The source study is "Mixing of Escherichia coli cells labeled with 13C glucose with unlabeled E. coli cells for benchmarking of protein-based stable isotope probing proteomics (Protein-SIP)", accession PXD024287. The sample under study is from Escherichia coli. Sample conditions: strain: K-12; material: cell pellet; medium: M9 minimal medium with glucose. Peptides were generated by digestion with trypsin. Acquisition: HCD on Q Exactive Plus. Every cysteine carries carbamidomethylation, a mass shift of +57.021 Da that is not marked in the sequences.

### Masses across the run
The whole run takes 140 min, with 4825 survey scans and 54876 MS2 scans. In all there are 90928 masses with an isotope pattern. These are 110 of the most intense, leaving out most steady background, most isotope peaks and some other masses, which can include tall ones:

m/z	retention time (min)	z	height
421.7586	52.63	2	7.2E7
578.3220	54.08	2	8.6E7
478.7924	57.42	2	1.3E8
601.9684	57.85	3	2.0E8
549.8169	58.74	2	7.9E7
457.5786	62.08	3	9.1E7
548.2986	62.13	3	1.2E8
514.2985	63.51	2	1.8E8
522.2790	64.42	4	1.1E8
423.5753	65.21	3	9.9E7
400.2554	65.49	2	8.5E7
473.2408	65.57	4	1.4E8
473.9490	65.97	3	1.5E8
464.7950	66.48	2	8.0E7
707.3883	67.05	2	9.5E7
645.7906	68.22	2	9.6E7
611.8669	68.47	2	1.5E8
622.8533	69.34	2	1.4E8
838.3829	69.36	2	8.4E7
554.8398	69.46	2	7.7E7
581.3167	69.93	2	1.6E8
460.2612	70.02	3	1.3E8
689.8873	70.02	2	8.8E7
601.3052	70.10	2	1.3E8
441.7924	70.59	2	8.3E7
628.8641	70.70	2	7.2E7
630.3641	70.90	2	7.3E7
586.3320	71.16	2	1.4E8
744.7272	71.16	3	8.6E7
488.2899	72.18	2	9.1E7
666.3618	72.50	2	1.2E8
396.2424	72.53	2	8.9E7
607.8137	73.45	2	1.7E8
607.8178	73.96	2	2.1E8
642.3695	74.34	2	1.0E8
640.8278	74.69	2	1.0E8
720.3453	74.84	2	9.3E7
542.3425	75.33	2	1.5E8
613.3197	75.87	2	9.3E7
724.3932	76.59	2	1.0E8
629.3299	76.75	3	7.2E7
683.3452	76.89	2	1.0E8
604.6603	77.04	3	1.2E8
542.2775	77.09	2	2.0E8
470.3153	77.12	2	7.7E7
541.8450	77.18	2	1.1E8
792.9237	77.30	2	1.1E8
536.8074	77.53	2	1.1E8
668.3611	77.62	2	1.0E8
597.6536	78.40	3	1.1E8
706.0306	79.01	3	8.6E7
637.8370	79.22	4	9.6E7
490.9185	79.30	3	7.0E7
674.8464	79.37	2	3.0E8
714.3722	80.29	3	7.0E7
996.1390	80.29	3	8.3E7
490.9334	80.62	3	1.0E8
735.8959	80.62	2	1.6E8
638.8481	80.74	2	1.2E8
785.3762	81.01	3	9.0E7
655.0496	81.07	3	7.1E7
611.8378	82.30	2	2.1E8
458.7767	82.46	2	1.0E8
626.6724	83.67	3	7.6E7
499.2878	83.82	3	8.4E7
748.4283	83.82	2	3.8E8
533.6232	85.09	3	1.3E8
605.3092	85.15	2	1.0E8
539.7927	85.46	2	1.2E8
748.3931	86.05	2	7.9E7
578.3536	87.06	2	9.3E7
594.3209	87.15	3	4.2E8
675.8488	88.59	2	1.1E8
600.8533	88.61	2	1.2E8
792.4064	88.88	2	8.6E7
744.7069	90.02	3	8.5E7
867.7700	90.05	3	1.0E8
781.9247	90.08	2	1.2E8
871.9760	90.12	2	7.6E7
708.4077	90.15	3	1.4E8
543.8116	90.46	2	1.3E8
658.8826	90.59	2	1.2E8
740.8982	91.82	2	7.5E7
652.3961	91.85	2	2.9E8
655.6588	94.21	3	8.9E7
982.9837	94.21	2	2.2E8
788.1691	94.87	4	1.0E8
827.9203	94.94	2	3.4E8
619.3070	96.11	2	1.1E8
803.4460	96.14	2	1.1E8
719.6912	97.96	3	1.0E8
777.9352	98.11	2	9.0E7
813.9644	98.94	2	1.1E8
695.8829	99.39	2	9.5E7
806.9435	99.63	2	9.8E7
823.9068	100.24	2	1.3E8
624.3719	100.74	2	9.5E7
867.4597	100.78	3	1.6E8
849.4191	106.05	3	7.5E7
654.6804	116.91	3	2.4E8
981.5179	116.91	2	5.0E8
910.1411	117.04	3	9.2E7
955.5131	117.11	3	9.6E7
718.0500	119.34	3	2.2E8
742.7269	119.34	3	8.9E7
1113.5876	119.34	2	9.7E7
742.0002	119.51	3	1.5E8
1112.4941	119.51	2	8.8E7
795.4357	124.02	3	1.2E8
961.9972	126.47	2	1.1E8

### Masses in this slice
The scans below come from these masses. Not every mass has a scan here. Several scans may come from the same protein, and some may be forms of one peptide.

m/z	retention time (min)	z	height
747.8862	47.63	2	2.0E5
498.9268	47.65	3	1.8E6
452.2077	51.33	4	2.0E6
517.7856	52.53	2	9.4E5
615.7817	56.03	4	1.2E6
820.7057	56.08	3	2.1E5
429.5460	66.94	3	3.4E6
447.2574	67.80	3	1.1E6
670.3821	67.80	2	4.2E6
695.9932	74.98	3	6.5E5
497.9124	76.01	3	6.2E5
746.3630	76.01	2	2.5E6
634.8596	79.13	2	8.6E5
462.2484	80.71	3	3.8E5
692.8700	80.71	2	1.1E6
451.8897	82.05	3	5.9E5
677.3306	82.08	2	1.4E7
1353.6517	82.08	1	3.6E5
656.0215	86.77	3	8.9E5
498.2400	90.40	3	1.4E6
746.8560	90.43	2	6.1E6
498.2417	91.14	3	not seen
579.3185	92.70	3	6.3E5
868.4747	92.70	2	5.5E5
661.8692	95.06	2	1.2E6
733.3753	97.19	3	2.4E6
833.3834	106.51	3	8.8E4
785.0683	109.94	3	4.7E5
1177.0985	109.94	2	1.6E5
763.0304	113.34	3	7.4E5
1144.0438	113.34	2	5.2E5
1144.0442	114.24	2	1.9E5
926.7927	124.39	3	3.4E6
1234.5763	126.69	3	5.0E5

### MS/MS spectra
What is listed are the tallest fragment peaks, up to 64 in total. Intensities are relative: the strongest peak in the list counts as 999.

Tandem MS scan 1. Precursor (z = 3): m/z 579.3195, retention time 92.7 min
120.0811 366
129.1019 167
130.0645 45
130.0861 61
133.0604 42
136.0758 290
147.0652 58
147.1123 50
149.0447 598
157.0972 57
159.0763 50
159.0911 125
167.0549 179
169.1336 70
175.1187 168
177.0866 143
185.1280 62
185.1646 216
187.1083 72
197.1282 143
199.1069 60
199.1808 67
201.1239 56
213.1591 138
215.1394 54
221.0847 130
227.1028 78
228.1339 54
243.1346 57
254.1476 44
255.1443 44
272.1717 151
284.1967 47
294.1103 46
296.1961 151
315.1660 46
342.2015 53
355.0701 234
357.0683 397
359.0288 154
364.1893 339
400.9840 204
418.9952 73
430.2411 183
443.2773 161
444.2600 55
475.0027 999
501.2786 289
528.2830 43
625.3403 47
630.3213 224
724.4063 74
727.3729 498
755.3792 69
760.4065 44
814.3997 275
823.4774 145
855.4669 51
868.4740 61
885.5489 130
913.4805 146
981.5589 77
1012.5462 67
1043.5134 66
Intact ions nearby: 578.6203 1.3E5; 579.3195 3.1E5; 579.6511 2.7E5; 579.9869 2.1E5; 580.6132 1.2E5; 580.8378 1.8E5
Suggested sequence: VLEWPVVVSPEGTAPR
Confidence in the match: 99%
Peak annotations: {"727.3729": "y7", "364.1893": "y7++", "501.2786": "y5", "814.3997": "y8", "630.3213": "y6", "185.1646": "a2", "175.1187": "y1", "272.1717": "y2", "296.1961": "internal PVV", "913.4805": "y9", "823.4774": "b7", "213.1591": "b2", "159.0911": "immonium W", "724.4063": "b6", "1012.5462": "y10", "868.4740": "prec++", "444.2600": "y4", "342.2015": "b3", "625.3403": "b5", "255.1443": "y2-NH3", "528.2830": "b4"}

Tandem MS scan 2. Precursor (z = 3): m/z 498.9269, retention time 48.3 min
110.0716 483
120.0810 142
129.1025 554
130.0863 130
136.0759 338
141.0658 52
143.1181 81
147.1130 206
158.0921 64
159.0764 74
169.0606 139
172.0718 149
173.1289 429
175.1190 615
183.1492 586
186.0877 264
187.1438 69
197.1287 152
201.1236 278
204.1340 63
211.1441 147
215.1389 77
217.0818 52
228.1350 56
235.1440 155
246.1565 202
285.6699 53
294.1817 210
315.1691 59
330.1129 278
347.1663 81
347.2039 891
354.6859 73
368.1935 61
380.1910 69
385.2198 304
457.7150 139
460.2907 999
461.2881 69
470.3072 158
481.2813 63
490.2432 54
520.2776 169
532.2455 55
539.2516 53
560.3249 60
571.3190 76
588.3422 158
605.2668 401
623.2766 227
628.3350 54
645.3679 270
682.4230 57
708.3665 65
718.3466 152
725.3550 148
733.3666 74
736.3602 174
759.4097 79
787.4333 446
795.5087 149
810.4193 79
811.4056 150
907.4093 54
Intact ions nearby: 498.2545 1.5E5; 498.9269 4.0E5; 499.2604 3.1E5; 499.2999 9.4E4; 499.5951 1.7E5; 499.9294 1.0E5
Suggested sequence: EIHQDLNGQLTAR
Confidence in the match: 99%
Peak annotations: {"460.2907": "y4", "347.2039": "y3", "175.1190": "y1", "110.0716": "immonium H", "605.2668": "b5-H2O", "645.3679": "y6", "186.0877": "internal GQ", "623.2766": "b5", "246.1565": "y2", "736.3602": "b6", "588.3422": "y5", "718.3466": "b6-H2O", "172.0718": "internal NG", "759.4097": "y7", "215.1389": "a2", "571.3190": "y5-NH3", "380.1910": "b3", "708.3665": "a6", "158.0921": "y1-NH3", "228.1350": "internal LN", "490.2432": "b4-H2O", "628.3350": "y6-NH3", "285.6699": "y5-H2O++"}

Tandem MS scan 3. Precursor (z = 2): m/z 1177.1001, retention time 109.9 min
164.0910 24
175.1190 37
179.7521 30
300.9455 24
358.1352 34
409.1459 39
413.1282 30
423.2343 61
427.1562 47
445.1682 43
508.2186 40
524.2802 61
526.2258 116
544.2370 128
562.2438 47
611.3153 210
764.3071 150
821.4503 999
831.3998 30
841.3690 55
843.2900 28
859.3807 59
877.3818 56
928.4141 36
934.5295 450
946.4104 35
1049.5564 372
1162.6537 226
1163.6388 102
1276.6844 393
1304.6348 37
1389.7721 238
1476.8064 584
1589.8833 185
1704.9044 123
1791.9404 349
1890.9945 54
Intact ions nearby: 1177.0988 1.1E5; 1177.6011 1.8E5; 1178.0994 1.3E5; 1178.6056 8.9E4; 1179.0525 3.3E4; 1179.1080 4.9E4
Suggested sequence: SGGSSSVSDISLNLDLPLSTTFR
Confidence in the match: 99%
Peak annotations: {"821.4503": "y7", "1476.8064": "y13", "934.5295": "y8", "1276.6844": "y11", "1049.5564": "y9", "1791.9404": "y16", "1389.7721": "y12", "1162.6537": "y10", "611.3153": "y5", "1589.8833": "y14", "764.3071": "b9", "544.2370": "b7-H2O", "1704.9044": "y15", "423.2343": "y3", "524.2802": "y4", "859.3807": "b10-H2O", "877.3818": "b10", "1890.9945": "y17", "562.2438": "b7", "445.1682": "b6-H2O", "175.1190": "y1", "1304.6348": "b14", "946.4104": "b11-H2O", "358.1352": "b5-H2O"}

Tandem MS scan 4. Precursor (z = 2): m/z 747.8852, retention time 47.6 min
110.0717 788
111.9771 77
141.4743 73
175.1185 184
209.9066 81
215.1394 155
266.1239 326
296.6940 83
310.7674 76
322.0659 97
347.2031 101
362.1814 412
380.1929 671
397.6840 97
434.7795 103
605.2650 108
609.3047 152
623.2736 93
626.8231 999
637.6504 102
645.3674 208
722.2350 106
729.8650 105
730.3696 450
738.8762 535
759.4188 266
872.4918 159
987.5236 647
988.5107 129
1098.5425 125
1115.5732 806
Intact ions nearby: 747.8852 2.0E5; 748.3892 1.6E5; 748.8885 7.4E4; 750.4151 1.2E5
Same neutral mass as scan 2, at another charge. Shared peaks include that scan's b3, b5, y1, y3, y6 and y7.
Suggested sequence: EIHQDLNGQLTAR
Confidence in the match: 99%
Peak annotations: {"626.8231": "y11++", "1115.5732": "y10", "110.0717": "immonium H", "380.1929": "b3", "987.5236": "y9", "738.8762": "prec-H2O++", "362.1814": "b3-H2O", "266.1239": "internal HQ", "759.4188": "y7", "645.3674": "y6", "175.1185": "y1", "872.4918": "y8", "215.1394": "a2", "1098.5425": "y10-NH3", "605.2650": "b5-H2O", "347.2031": "y3", "623.2736": "b5"}

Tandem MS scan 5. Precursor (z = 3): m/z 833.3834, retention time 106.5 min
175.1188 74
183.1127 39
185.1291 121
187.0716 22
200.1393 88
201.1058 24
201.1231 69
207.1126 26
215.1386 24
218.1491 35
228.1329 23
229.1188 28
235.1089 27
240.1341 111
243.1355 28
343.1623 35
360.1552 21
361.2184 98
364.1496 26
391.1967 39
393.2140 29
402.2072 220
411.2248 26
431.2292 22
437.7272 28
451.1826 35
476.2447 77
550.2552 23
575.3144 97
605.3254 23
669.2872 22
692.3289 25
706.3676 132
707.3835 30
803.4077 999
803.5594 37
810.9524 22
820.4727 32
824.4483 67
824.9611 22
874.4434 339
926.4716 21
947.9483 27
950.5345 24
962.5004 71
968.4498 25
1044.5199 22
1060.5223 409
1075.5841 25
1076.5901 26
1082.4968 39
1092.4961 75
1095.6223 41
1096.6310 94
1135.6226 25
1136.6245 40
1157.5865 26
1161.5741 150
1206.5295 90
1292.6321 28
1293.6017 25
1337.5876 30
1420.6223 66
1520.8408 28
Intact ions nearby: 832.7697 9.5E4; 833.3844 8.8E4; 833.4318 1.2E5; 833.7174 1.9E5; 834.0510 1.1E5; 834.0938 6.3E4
Suggested sequence: VSAYEAADDGLNMTWAPMVDVSR
Confidence in the match: 99%
Peak annotations: {"803.4077": "y7", "1060.5223": "y9", "874.4434": "y8", "402.2072": "y7++", "1161.5741": "y10", "706.3676": "y6", "240.1341": "b3-H2O", "361.2184": "y3", "575.3144": "y5", "1206.5295": "b12", "200.1393": "internal LN-CO", "476.2447": "y4", "1092.4961": "b11", "175.1188": "y1", "1420.6223": "b14-H2O", "451.1826": "internal SAYE", "1337.5876": "b13", "1292.6321": "y11", "437.7272": "y8++", "235.1089": "internal AY", "207.1126": "internal AY-CO", "364.1496": "internal AYE", "692.3289": "b7", "550.2552": "b5", "228.1329": "internal LN", "187.0716": "internal AD"}

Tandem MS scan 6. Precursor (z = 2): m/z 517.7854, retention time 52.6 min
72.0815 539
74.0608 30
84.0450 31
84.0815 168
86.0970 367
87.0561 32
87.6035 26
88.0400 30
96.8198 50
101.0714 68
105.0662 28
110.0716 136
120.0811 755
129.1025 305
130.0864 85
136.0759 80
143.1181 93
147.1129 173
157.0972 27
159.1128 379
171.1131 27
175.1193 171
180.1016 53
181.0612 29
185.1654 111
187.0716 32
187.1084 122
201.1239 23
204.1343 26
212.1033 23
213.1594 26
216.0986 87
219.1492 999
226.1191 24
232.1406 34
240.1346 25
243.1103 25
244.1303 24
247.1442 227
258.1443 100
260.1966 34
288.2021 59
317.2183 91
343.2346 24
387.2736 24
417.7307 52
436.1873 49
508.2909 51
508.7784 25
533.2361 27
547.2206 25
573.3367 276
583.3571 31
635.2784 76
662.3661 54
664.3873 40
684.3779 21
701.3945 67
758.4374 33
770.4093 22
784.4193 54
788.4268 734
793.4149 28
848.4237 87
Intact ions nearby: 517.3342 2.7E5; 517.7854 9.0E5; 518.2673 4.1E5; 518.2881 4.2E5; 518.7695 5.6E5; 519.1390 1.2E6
Suggested sequence: FVSQGELVR
Confidence in the match: 98%
Peak annotations: {"219.1492": "a2", "120.0811": "immonium F", "788.4268": "y7", "72.0815": "immonium V", "159.1128": "internal VS-CO", "86.0970": "immonium L/I", "573.3367": "y5", "247.1442": "b2", "175.1193": "y1", "187.1084": "internal VS", "185.1654": "internal LV-CO", "216.0986": "internal SQ", "101.0714": "immonium Q", "701.3945": "y6", "187.0716": "internal GE", "84.0450": "immonium E-H2O", "213.1594": "internal LV", "508.7784": "prec-H2O++", "387.2736": "y3", "770.4093": "y7-H2O"}

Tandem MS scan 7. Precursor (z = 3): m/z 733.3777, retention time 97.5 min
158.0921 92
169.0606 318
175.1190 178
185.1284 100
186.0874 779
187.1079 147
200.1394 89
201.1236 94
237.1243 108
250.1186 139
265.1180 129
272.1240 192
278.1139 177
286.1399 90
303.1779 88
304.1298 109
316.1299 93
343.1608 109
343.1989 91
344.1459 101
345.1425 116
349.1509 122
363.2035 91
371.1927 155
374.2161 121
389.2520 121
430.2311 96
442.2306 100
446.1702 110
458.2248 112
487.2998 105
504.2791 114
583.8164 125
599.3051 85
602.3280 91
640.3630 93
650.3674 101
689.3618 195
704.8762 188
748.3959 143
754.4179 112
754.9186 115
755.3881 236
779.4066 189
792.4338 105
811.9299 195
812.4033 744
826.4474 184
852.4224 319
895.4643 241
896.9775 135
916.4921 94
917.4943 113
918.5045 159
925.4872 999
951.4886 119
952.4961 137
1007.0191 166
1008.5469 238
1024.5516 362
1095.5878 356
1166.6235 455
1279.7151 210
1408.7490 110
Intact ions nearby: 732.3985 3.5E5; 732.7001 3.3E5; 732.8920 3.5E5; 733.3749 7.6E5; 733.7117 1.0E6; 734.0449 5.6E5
Suggested sequence: ANYGGLDVEIAAVIGNHDTLR
Confidence in the match: 99%
Peak annotations: {"925.4872": "y8", "186.0874": "b2", "812.4033": "y7", "1166.6235": "y11", "1024.5516": "y9", "1095.5878": "y10", "169.0606": "b2-NH3", "755.3881": "y6", "1279.7151": "y12", "811.9299": "y15++", "704.8762": "y13++", "175.1190": "y1", "278.1139": "internal NY", "1007.0191": "y19++", "250.1186": "internal NY-CO", "896.9775": "y17++", "583.8164": "y11++", "349.1509": "b3", "389.2520": "y3", "754.9186": "y14++ isotope", "504.2791": "y4", "754.4179": "y14++", "446.1702": "b5-NH3", "1408.7490": "y13", "343.1608": "internal GGLD", "344.1459": "internal DVE", "185.1284": "internal IA", "916.4921": "y18-H2O++", "640.3630": "y12++", "158.0921": "a2", "286.1399": "internal GLD"}

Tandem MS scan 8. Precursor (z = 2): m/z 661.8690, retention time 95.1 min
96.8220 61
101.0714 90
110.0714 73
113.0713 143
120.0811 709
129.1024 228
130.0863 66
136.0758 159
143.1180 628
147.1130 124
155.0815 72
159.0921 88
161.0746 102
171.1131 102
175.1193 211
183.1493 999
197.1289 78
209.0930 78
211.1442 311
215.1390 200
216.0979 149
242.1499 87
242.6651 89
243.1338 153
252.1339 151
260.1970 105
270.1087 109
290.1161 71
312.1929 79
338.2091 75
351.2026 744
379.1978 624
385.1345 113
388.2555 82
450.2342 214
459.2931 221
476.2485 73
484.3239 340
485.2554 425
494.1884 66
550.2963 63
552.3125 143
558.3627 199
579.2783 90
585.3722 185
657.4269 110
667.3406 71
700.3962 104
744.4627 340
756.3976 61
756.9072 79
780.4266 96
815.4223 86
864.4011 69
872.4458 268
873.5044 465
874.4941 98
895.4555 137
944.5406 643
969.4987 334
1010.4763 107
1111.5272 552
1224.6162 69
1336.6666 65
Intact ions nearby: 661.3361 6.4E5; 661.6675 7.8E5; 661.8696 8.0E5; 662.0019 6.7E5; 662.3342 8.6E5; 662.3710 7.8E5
Suggested sequence: [-17.0265]-QPAVAESVVAQIK
Confidence in the match: 99%
Peak annotations: {"351.2026": "a4", "944.5406": "y9", "379.1978": "b4", "873.5044": "y8", "744.4627": "y7", "129.1024": "y1-H2O", "459.2931": "y4", "450.2342": "b5", "558.3627": "y5", "252.1339": "a3", "147.1130": "y1", "657.4269": "y6", "260.1970": "y2", "579.2783": "b6", "101.0714": "immonium Q", "242.1499": "internal AVA", "388.2555": "y3", "209.0930": "b2", "130.0863": "y1-NH3"}

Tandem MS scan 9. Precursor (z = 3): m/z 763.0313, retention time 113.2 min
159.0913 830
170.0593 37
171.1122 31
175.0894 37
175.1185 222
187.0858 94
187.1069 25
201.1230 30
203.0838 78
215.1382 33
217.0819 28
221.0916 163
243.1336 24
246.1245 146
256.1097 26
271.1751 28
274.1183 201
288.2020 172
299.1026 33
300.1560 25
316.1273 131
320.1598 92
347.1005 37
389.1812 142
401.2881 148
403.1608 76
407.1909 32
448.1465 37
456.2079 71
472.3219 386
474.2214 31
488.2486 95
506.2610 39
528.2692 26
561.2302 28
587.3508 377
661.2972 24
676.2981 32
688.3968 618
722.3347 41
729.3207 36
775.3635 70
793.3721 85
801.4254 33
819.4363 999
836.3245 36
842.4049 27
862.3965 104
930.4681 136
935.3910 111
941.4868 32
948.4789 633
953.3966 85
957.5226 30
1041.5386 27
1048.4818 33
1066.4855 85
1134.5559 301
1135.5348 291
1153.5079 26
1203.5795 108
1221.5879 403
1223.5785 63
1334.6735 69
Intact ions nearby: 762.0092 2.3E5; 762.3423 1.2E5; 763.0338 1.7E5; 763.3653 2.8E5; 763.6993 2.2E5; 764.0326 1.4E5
Suggested sequence: YGVSVTDACISWEMTDALLR
Confidence in the match: 99%
Peak annotations: {"819.4363": "y7", "159.0913": "immonium W", "948.4789": "y8", "688.3968": "y6", "1221.5879": "y10", "472.3219": "y4", "587.3508": "y5", "1134.5559": "y9", "175.1185": "y1", "274.1183": "internal SW", "288.2020": "y2", "221.0916": "b2", "401.2881": "y3", "246.1245": "internal SW-CO", "389.1812": "b4-H2O", "930.4681": "y8-H2O", "316.1273": "internal WE", "935.3910": "b9-H2O", "1203.5795": "y10-H2O", "488.2486": "b5-H2O", "320.1598": "b3", "953.3966": "b9", "793.3721": "b8", "1066.4855": "b10", "203.0838": "b2-H2O", "403.1608": "internal SWE", "775.3635": "b8-H2O", "1334.6735": "y11", "722.3347": "b7", "506.2610": "b5", "347.1005": "internal DAC", "448.1465": "internal TDAC", "801.4254": "y7-H2O", "1048.4818": "b10-H2O", "407.1909": "b4", "201.1230": "internal VT", "271.1751": "y2-NH3", "217.0819": "internal TD", "1153.5079": "b11", "256.1097": "internal SW-H2O", "300.1560": "internal DAL", "187.1069": "internal VS"}

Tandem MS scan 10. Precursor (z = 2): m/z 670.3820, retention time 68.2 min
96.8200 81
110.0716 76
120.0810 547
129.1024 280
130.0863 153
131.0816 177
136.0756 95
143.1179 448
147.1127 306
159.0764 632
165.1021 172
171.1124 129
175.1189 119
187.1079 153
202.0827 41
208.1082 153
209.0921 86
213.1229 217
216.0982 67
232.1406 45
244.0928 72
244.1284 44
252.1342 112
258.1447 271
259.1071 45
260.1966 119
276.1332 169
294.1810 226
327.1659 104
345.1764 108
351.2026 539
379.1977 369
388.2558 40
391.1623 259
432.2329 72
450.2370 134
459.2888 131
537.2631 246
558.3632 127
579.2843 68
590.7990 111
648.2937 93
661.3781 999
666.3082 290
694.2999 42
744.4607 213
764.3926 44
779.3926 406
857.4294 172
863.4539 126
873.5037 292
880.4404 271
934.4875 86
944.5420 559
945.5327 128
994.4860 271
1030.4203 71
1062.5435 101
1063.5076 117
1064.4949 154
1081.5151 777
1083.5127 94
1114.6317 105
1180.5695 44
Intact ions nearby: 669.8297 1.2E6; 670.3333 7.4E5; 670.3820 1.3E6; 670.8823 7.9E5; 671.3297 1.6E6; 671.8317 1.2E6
Against scan 8, the neutral mass is about 17.03 Da heavier. Recurring here: that scan's y1, y2, y3, y4, y5, y7, y8 and y9.
Suggested sequence: QPAVAESVVAQIK
Confidence in the match: 99%
Peak annotations: {"661.3781": "prec-H2O++", "944.5420": "y9", "379.1977": "b4-NH3", "147.1127": "y1", "873.5037": "y8", "666.3082": "b7-NH3", "129.1024": "y1-H2O", "744.4607": "y7", "130.0863": "y1-NH3", "208.1082": "b2-H2O", "450.2370": "b5-NH3", "459.2888": "y4", "558.3632": "y5", "863.4539": "b9-H2O", "260.1966": "y2", "934.4875": "b10-H2O", "209.0921": "b2-NH3", "764.3926": "b8-H2O", "388.2558": "y3"}
Likely also present: TGVSNTLENEFK (2+), giving b2 159.0764, b3 258.1447, y2 294.1810, b4 345.1764, y4 537.2631, y6 779.3926, y7 880.4404, y8 994.4860, y9 1081.5151

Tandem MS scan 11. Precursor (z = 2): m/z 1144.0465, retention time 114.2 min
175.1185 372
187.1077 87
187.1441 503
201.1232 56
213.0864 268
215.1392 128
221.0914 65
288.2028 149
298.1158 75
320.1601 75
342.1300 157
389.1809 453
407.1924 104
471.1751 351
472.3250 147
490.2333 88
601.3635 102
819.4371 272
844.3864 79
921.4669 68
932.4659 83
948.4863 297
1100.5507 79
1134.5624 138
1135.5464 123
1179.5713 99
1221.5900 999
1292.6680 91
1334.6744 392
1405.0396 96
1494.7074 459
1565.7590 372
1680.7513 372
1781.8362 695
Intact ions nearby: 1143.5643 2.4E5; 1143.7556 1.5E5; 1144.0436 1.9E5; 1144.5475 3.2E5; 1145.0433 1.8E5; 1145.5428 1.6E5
The same neutral mass as scan 9, in a different charge state. The peaks in common include that scan's y1, y2, y4, y7, y8, y9, y10 and y11.
Suggested sequence: YGVSVTDACISWEMTDALLR
Confidence in the match: 90%
Peak annotations: {"1221.5900": "y10", "1781.8362": "y15", "1494.7074": "y12", "389.1809": "b4-H2O", "1334.6744": "y11", "175.1185": "y1", "1680.7513": "y14", "1565.7590": "y13", "948.4863": "y8", "819.4371": "y7", "288.2028": "y2", "472.3250": "y4", "1134.5624": "y9", "407.1924": "b4", "187.1077": "internal VS", "320.1601": "b3", "221.0914": "b2", "201.1232": "internal VT"}

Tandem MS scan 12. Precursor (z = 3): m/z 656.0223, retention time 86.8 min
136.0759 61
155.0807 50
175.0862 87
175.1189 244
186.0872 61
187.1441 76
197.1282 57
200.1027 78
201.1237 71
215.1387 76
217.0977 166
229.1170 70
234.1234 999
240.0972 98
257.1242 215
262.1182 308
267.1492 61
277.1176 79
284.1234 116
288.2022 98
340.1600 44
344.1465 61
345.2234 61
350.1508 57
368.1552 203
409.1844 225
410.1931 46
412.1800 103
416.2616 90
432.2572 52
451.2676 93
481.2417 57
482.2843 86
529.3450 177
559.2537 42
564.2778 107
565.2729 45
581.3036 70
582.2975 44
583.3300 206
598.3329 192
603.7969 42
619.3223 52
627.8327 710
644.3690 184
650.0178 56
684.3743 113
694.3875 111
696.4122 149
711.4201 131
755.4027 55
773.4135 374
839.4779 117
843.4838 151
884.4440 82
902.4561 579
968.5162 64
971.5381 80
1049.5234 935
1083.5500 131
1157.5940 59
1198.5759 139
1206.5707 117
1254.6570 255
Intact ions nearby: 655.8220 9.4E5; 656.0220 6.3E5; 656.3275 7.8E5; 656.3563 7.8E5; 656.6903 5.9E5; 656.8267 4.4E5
Suggested sequence: QGAQLTLPGEQFLTHAVR
Confidence in the match: 99%
Peak annotations: {"627.8327": "y11++", "1254.6570": "y11", "175.1189": "y1", "257.1242": "b3", "583.3300": "y5", "368.1552": "b4-NH3", "843.4838": "y7", "696.4122": "y6", "1083.5500": "y9-NH3", "284.1234": "internal PGE", "684.3743": "y12++", "694.3875": "b7-H2O", "412.1800": "internal PGEQ", "240.0972": "b3-NH3", "482.2843": "y4", "971.5381": "y8", "581.3036": "b6-H2O", "186.0872": "b2", "345.2234": "y3", "481.2417": "b5-NH3", "650.0178": "prec-H2O+++", "619.3223": "y11-NH3++", "559.2537": "internal PGEQF"}
Likely also present: NFFEEDLQIR (2+), giving b2 262.1182, y2 288.2022, b3 409.1844, y3 416.2616, y4 529.3450, y5 644.3690, y6 773.4135, y7 902.4561, y8 1049.5234

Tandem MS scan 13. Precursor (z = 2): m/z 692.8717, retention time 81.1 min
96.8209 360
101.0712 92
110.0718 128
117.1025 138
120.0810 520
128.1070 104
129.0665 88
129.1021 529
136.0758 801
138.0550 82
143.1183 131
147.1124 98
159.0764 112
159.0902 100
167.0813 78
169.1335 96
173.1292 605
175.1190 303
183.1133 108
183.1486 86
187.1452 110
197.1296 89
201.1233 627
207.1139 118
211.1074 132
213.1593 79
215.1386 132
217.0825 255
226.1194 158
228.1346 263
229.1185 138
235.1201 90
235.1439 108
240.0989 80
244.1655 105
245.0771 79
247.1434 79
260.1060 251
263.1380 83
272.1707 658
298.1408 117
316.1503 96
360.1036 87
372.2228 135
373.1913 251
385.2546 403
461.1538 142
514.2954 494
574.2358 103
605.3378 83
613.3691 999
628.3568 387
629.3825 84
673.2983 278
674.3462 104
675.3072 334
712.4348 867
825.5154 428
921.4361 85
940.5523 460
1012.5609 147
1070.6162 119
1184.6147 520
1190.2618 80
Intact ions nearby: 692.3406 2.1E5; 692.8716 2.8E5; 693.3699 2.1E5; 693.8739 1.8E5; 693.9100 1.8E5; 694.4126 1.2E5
Suggested sequence: VTDEDLVVEIPR
Confidence in the match: 99%
Peak annotations: {"613.3691": "y5", "712.4348": "y6", "272.1707": "y2", "201.1233": "b2", "173.1292": "a2", "1184.6147": "y10", "514.2954": "y4", "940.5523": "y8", "825.5154": "y7", "385.2546": "y3", "175.1190": "y1", "673.2983": "b6", "217.0825": "internal TD", "461.1538": "internal TDED", "229.1185": "internal DL", "298.1408": "b3-H2O", "183.1133": "b2-H2O", "316.1503": "b3", "360.1036": "internal DED", "213.1593": "internal LV", "245.0771": "internal DE"}

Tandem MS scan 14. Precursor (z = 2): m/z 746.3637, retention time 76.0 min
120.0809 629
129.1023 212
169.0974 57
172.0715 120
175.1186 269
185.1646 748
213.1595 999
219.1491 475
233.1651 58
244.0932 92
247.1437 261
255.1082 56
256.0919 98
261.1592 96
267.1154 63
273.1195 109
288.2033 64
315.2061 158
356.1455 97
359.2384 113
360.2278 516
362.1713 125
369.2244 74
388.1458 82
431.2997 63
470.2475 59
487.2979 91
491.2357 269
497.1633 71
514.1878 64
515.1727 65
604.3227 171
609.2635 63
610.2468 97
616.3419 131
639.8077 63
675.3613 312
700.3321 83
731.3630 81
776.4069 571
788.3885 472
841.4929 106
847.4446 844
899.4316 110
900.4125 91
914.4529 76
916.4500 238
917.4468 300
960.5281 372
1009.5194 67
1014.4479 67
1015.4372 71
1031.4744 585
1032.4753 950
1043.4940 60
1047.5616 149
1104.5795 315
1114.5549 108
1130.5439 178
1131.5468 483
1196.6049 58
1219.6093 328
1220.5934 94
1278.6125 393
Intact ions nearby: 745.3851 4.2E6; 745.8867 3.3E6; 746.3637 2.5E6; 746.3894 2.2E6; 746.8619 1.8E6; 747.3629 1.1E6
Suggested sequence: NGTDGSLATAINAMR
Confidence in the match: 99%
Peak annotations: {"847.4446": "y8", "776.4069": "y7", "960.5281": "y9", "1219.6093": "y12", "1104.5795": "y11", "675.3613": "y6", "491.2357": "y4", "175.1186": "y1", "604.3227": "y5", "1047.5616": "y10", "172.0715": "b2", "273.1195": "b3", "256.0919": "b3-NH3", "388.1458": "b4", "515.1727": "b6-NH3", "514.1878": "b6-H2O", "255.1082": "b3-H2O"}
Likely also present: VLFVDQGDEQALR (2+), giving b2 213.1595, y2 288.2033, y3 359.2384, b3 360.2278, y4 487.2979, y5 616.3419, y6 731.3630, y7 788.3885, y8 916.4500, y9 1031.4744, y10 1130.5439

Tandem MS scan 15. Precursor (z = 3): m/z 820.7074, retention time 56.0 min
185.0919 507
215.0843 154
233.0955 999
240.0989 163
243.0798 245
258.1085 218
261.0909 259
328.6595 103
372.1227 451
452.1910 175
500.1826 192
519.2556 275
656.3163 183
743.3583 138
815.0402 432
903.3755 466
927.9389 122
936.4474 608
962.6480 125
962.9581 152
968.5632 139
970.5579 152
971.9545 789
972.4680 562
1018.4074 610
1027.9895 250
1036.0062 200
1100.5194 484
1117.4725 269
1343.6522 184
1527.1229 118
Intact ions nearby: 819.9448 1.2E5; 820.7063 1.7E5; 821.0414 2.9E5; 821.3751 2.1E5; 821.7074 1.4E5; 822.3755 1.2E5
Suggested sequence: EMEQAGLRPSLMVDCSHGNSNK
Confidence in the match: 90%
Peak annotations: {"233.0955": "a2", "971.9545": "y18++", "1018.4074": "y9", "936.4474": "y17++", "185.0919": "internal PS", "1100.5194": "y20++", "903.3755": "y8", "372.1227": "b3-H2O", "815.0402": "prec-NH3+++", "519.2556": "y5", "1117.4725": "y10", "261.0909": "b2", "243.0798": "b2-H2O", "258.1085": "internal EQ", "1036.0062": "y19++", "500.1826": "b4-H2O", "1343.6522": "b12", "656.3163": "y6", "452.1910": "y8++", "240.0989": "internal EQ-H2O", "962.9581": "y18-H2O++", "927.9389": "y17-NH3++", "328.6595": "y6++"}

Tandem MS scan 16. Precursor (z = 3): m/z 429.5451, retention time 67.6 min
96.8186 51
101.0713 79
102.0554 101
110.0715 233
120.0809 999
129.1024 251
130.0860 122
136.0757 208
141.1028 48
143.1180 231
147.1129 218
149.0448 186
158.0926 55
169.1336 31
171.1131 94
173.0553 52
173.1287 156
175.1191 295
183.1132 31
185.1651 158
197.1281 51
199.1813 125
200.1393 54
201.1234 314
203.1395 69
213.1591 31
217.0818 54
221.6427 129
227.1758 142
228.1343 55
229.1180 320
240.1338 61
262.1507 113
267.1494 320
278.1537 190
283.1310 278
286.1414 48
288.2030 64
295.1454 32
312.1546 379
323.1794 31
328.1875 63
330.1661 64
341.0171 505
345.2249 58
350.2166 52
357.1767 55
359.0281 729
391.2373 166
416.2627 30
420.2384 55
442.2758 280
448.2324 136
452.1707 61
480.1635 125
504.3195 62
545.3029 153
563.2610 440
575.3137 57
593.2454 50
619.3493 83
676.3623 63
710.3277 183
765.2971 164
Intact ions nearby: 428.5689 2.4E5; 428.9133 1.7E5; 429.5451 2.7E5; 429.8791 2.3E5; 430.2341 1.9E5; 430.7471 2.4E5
Suggested sequence: EAHCLGDLLMK
Confidence in the match: 99%
Peak annotations: {"129.1024": "y1-H2O", "110.0715": "immonium H", "147.1129": "y1", "278.1537": "y2", "391.2373": "y3", "765.2971": "b7-H2O", "480.1635": "b4-H2O", "130.0860": "y1-NH3", "102.0554": "a1", "619.3493": "y5", "504.3195": "y4", "593.2454": "b5-H2O"}

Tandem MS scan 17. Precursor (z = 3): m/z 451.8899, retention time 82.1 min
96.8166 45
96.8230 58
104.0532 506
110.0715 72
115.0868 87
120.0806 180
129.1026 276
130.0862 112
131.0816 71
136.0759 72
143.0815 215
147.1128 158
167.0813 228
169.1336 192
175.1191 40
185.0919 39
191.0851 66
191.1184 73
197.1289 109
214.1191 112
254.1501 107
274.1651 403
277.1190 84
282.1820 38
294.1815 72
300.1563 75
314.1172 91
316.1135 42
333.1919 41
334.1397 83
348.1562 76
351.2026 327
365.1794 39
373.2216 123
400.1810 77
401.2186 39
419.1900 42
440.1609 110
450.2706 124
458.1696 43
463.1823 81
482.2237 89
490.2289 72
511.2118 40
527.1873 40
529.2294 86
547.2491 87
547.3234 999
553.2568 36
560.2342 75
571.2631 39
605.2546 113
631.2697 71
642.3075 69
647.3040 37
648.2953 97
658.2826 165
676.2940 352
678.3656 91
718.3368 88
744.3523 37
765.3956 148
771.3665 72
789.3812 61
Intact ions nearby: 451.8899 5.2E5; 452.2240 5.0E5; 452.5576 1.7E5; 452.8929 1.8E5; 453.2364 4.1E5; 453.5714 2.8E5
Suggested sequence: EMASGLSMPVGFK
Confidence in the match: 99%
Peak annotations: {"547.3234": "y5", "104.0532": "immonium M", "274.1651": "y5++", "676.2940": "b7", "351.2026": "y3", "129.1026": "y1-H2O", "169.1336": "internal PV-CO", "120.0806": "immonium F", "658.2826": "b7-H2O", "147.1128": "y1", "765.3956": "y7", "450.2706": "y4", "130.0862": "y1-NH3", "197.1289": "internal PV", "254.1501": "internal PVG", "314.1172": "b3-H2O", "678.3656": "y6", "294.1815": "y2", "458.1696": "b5-H2O", "333.1919": "y3-H2O", "401.2186": "internal PVGF"}

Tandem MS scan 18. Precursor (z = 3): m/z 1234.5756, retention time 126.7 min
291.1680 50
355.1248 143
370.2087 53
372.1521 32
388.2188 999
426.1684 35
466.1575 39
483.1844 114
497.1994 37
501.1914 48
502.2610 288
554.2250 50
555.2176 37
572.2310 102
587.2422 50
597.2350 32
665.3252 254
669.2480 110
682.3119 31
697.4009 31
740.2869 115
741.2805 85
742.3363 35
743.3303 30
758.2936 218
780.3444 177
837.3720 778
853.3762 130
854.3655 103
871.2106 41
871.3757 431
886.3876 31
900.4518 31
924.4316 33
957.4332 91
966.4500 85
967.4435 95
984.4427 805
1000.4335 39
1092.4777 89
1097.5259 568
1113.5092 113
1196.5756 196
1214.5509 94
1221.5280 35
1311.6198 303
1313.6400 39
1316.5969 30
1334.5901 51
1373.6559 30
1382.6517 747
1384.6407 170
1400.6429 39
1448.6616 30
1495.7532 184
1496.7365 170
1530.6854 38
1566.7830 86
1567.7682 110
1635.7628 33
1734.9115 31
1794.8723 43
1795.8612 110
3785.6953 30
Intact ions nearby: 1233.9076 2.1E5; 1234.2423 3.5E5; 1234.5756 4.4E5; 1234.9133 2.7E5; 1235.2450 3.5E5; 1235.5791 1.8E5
Suggested sequence: EDQQADAILETWFAGTEGGNAIADVLFGDYNPSGK at M+2
Confidence in the match: 98%
Peak annotations: {"388.2188": "y4", "984.4427": "y9", "837.3720": "y8", "1382.6517": "y13", "1097.5259": "y10", "871.3757": "b8", "1311.6198": "y12", "502.2610": "y5", "665.3252": "y6", "758.2936": "b7", "1196.5756": "y11", "1495.7532": "y14", "780.3444": "y7", "355.1248": "b3-H2O", "853.3762": "b8-H2O", "740.2869": "b7-H2O", "483.1844": "b4-H2O", "1113.5092": "b10", "669.2480": "b6-H2O", "1795.8612": "y18 isotope", "854.3655": "b8-NH3", "572.2310": "b5", "967.4435": "b9-NH3", "1214.5509": "b11", "1566.7830": "y15", "966.4500": "b9-H2O", "741.2805": "b7-NH3", "370.2087": "y4-H2O", "291.1680": "y3", "554.2250": "b5-H2O", "501.1914": "b4", "1794.8723": "y18", "1400.6429": "b12", "1530.6854": "b13-NH3", "372.1521": "internal DQQ"}

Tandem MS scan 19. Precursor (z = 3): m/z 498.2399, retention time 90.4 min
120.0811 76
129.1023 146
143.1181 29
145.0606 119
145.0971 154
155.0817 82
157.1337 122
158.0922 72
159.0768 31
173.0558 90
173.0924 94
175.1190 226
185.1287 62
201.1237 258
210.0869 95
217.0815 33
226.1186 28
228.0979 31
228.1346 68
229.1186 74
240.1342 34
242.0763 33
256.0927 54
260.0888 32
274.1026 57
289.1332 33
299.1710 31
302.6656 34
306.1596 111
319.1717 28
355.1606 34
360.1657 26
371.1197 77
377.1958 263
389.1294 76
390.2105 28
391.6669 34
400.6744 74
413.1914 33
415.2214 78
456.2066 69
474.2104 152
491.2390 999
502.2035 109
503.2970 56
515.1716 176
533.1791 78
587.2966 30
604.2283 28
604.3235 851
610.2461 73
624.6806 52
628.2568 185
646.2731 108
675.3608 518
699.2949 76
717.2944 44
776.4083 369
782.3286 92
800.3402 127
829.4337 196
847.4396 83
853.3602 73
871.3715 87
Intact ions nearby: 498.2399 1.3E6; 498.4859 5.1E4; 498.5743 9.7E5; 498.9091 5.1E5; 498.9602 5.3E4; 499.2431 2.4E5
Against scan 14, this peptide measures about 0.99 Da heavier. Recurring here: that scan's y1, y4, y5, y6, y7 and y8. Shifted by that mass: that scan's b2 to 173.0558, b3 to 274.1026, b4 to 389.1294.
Suggested sequence: N[+0.9840]GTDGSLATAINAMR
Confidence in the match: 99%
Peak annotations: {"491.2390": "y4", "604.3235": "y5", "675.3608": "y6", "776.4083": "y7", "377.1958": "y3", "201.1237": "internal SL", "175.1190": "y1", "829.4337": "y8-H2O", "628.2568": "b7-H2O", "515.1716": "b6-H2O", "145.0971": "internal AT-CO", "474.2104": "y4-NH3", "800.3402": "b9-H2O", "157.1337": "internal LA-CO", "145.0606": "a2", "306.1596": "y2", "646.2731": "b7", "173.0924": "internal AT", "173.0558": "b2", "871.3715": "b10-H2O", "847.4396": "y8", "155.0817": "internal AT-H2O", "415.2214": "y8-H2O++", "533.1791": "b6", "371.1197": "b4-H2O", "389.1294": "b4", "699.2949": "b8-H2O", "158.0922": "y1-NH3", "228.1346": "internal IN", "185.1287": "internal LA", "274.1026": "b3", "256.0927": "b3-H2O", "302.6656": "y5++", "217.0815": "internal TD", "289.1332": "y2-NH3", "242.0763": "internal DGS-H2O", "260.0888": "internal DGS", "299.1710": "internal AIN", "159.0768": "internal GT", "587.2966": "y5-NH3", "360.1657": "y3-NH3"}

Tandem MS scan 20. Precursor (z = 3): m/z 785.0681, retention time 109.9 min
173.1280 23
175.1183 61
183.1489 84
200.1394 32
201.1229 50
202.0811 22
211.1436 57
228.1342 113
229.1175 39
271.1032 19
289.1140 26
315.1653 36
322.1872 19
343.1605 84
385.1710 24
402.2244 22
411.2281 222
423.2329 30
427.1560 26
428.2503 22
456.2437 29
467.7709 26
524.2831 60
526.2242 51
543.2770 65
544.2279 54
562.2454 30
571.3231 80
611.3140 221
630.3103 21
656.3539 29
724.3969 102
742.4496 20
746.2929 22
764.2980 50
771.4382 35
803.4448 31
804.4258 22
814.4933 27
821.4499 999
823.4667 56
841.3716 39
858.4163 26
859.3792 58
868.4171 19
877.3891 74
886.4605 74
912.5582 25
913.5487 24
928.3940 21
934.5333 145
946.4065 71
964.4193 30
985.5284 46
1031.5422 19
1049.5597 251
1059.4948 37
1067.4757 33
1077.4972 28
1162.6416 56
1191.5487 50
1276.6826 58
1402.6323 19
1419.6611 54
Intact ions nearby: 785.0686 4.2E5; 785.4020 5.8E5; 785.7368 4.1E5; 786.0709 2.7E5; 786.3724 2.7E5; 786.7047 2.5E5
Same neutral mass as scan 3, at another charge and at about the same time. The peaks in common include scan 3's y3, y4, y5, y7, y8, y9, y10 and y11.
Suggested sequence: SGGSSSVSDISLNLDLPLSTTFR
Confidence in the match: 99%
Peak annotations: {"821.4499": "y7", "1049.5597": "y9", "411.2281": "y7++", "611.3140": "y5", "934.5333": "y8", "228.1342": "internal LN", "724.3969": "y6", "343.1605": "internal NLD", "183.1489": "internal LP-CO", "877.3891": "b10", "946.4065": "b11-H2O", "175.1183": "y1", "524.2831": "y4", "1276.6826": "y11", "859.3792": "b10-H2O", "211.1436": "internal LP", "1162.6416": "y10", "1419.6611": "b15", "544.2279": "b7-H2O", "201.1229": "internal IS", "764.2980": "b9", "1191.5487": "b13", "229.1175": "internal DI", "1059.4948": "b12-H2O", "315.1653": "internal SLN", "200.1394": "internal LN-CO", "803.4448": "y7-H2O", "423.2329": "y3", "562.2454": "b7", "964.4193": "b11", "456.2437": "internal LNLD", "1077.4972": "b12", "467.7709": "y8++", "289.1140": "b4", "173.1280": "internal IS-CO", "804.4258": "y7-NH3", "746.2929": "b9-H2O", "428.2503": "internal ISLN", "202.0811": "b3", "402.2244": "y7-H2O++", "271.1032": "b4-H2O", "1031.5422": "y9-H2O", "1402.6323": "b15-NH3", "322.1872": "y2"}

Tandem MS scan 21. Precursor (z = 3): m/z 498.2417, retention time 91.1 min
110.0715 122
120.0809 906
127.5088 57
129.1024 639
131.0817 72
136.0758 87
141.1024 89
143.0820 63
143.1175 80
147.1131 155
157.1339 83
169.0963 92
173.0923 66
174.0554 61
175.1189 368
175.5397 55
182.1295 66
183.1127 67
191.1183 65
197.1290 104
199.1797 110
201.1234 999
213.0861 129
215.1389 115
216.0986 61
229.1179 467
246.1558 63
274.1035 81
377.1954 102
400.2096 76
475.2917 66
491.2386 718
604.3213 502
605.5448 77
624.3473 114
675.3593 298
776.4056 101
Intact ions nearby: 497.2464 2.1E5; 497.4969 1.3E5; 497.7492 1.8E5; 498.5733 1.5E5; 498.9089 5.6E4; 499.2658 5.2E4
The same precursor as scan 19. Recurring here: scan 19's b3, y1, y3, y4, y5, y6 and y7.
Suggested sequence: N[+0.9840]GTDGSLATAINAMR
Confidence in the match: 90%
Peak annotations: {"491.2386": "y4", "604.3213": "y5", "175.1189": "y1", "675.3593": "y6", "377.1954": "y3", "776.4056": "y7", "274.1035": "b3"}

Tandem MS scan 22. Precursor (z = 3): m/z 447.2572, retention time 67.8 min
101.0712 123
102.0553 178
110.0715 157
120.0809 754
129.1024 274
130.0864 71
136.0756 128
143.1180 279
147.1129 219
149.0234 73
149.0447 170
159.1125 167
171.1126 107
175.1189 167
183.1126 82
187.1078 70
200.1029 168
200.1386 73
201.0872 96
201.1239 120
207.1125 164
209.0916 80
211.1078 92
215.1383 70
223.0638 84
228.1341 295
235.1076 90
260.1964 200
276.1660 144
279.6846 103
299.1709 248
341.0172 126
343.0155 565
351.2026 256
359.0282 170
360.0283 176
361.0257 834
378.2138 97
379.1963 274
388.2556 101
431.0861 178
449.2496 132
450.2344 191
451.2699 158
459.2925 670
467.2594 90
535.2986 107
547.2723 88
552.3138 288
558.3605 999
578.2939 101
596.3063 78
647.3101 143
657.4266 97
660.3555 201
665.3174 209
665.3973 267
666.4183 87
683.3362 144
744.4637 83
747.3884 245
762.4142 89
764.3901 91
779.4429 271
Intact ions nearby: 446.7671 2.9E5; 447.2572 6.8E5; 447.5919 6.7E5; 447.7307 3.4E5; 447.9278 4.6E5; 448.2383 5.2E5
Same neutral mass as scan 10, at another charge and at about the same time. The peaks in common include scan 10's y1, y2, y3, y4, y5 and y7.
Suggested sequence: QPAVAESVVAQIK
Confidence in the match: 99%
Peak annotations: {"558.3605": "y5", "459.2925": "y4", "129.1024": "y1-H2O", "379.1963": "b4-NH3", "299.1709": "internal VAQ", "147.1129": "y1", "260.1964": "y2", "450.2344": "b5-NH3", "102.0553": "immonium E", "683.3362": "b7", "449.2496": "b5-H2O", "101.0712": "a1", "279.6846": "y5++", "388.2556": "y3", "578.2939": "b6-H2O", "378.2138": "b4-H2O", "657.4266": "y6", "764.3901": "b8-H2O", "467.2594": "b5", "744.4637": "y7", "209.0916": "b2-NH3", "596.3063": "b6", "130.0864": "y1-NH3"}

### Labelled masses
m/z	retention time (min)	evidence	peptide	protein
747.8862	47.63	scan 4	EIHQDLNGQLTAR	aroF
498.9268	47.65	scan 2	EIHQDLNGQLTAR	aroF
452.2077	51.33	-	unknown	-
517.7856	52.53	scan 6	FVSQGELVR	allR
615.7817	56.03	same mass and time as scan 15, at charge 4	EMEQAGLRPSLMVDCSHGNSNK	aroF
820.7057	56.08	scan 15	EMEQAGLRPSLMVDCSHGNSNK	aroF
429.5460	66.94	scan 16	EAHCLGDLLMK	purU
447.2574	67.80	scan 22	QPAVAESVVAQIK	aroF
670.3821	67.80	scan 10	QPAVAESVVAQIK	aroF
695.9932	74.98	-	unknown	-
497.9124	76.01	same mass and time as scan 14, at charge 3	NGTDGSLATAINAMR	aroF
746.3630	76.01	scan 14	NGTDGSLATAINAMR	aroF
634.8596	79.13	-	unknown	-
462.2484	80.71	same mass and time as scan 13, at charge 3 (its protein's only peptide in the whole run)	VTDEDLVVEIPR	fdx (rests on one peptide)
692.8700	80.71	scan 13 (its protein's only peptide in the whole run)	VTDEDLVVEIPR	fdx (rests on one peptide)
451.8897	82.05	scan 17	EMASGLSMPVGFK	aroF
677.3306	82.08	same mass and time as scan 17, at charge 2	EMASGLSMPVGFK	aroF
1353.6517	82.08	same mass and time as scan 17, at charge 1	EMASGLSMPVGFK	aroF
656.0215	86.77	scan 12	QGAQLTLPGEQFLTHAVR	ydcI
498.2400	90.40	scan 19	N[+0.9840]GTDGSLATAINAMR	aroF
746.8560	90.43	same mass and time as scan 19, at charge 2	N[+0.9840]GTDGSLATAINAMR	aroF
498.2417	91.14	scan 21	N[+0.9840]GTDGSLATAINAMR	aroF
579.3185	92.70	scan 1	VLEWPVVVSPEGTAPR	ydcI
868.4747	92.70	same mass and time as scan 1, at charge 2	VLEWPVVVSPEGTAPR	ydcI
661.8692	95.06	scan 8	[-17.0265]-QPAVAESVVAQIK	aroF
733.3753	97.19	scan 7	ANYGGLDVEIAAVIGNHDTLR	purU
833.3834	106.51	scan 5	VSAYEAADDGLNMTWAPMVDVSR	bglX
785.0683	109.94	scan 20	SGGSSSVSDISLNLDLPLSTTFR	allR
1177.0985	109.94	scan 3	SGGSSSVSDISLNLDLPLSTTFR	allR
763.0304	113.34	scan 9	YGVSVTDACISWEMTDALLR	aroF
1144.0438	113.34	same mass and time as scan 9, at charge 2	YGVSVTDACISWEMTDALLR	aroF
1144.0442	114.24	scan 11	YGVSVTDACISWEMTDALLR	aroF
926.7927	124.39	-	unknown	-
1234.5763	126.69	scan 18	EDQQADAILETWFAGTEGGNAIADVLFGDYNPSGK at M+2	bglX

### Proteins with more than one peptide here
- Scans 1 and 12: 2 peptides of Uncharacterized HTH-type transcriptional regulator YdcI (ydcI, P77171). These scans cover residues 63-80 and 197-212 of its 307 residues.
- Scans 2, 4, 8, 9, 10, 11, 14, 15, 17, 19, 21 and 22: 6 peptides of Phospho-2-dehydro-3-deoxyheptonate aldolase, Tyr-sensitive (aroF, P00888). These scans cover residues 175-202, 253-274, 279-291 and 322-354 of its 356 residues.
- Scans 3, 6 and 20: 2 peptides of HTH-type transcriptional repressor AllR (allR, P0ACN6). These scans cover residues 37-59 and 247-255 of its 271 residues.
- Scans 5 and 18: 2 peptides of Periplasmic beta-glucosidase (bglX, P33363). These scans cover residues 141-163 and 560-594 of its 765 residues.
- Scans 7 and 16: 2 peptides of Formyltetrahydrofolate deformylase (purU, P37051). These scans cover residues 94-125 of its 280 residues.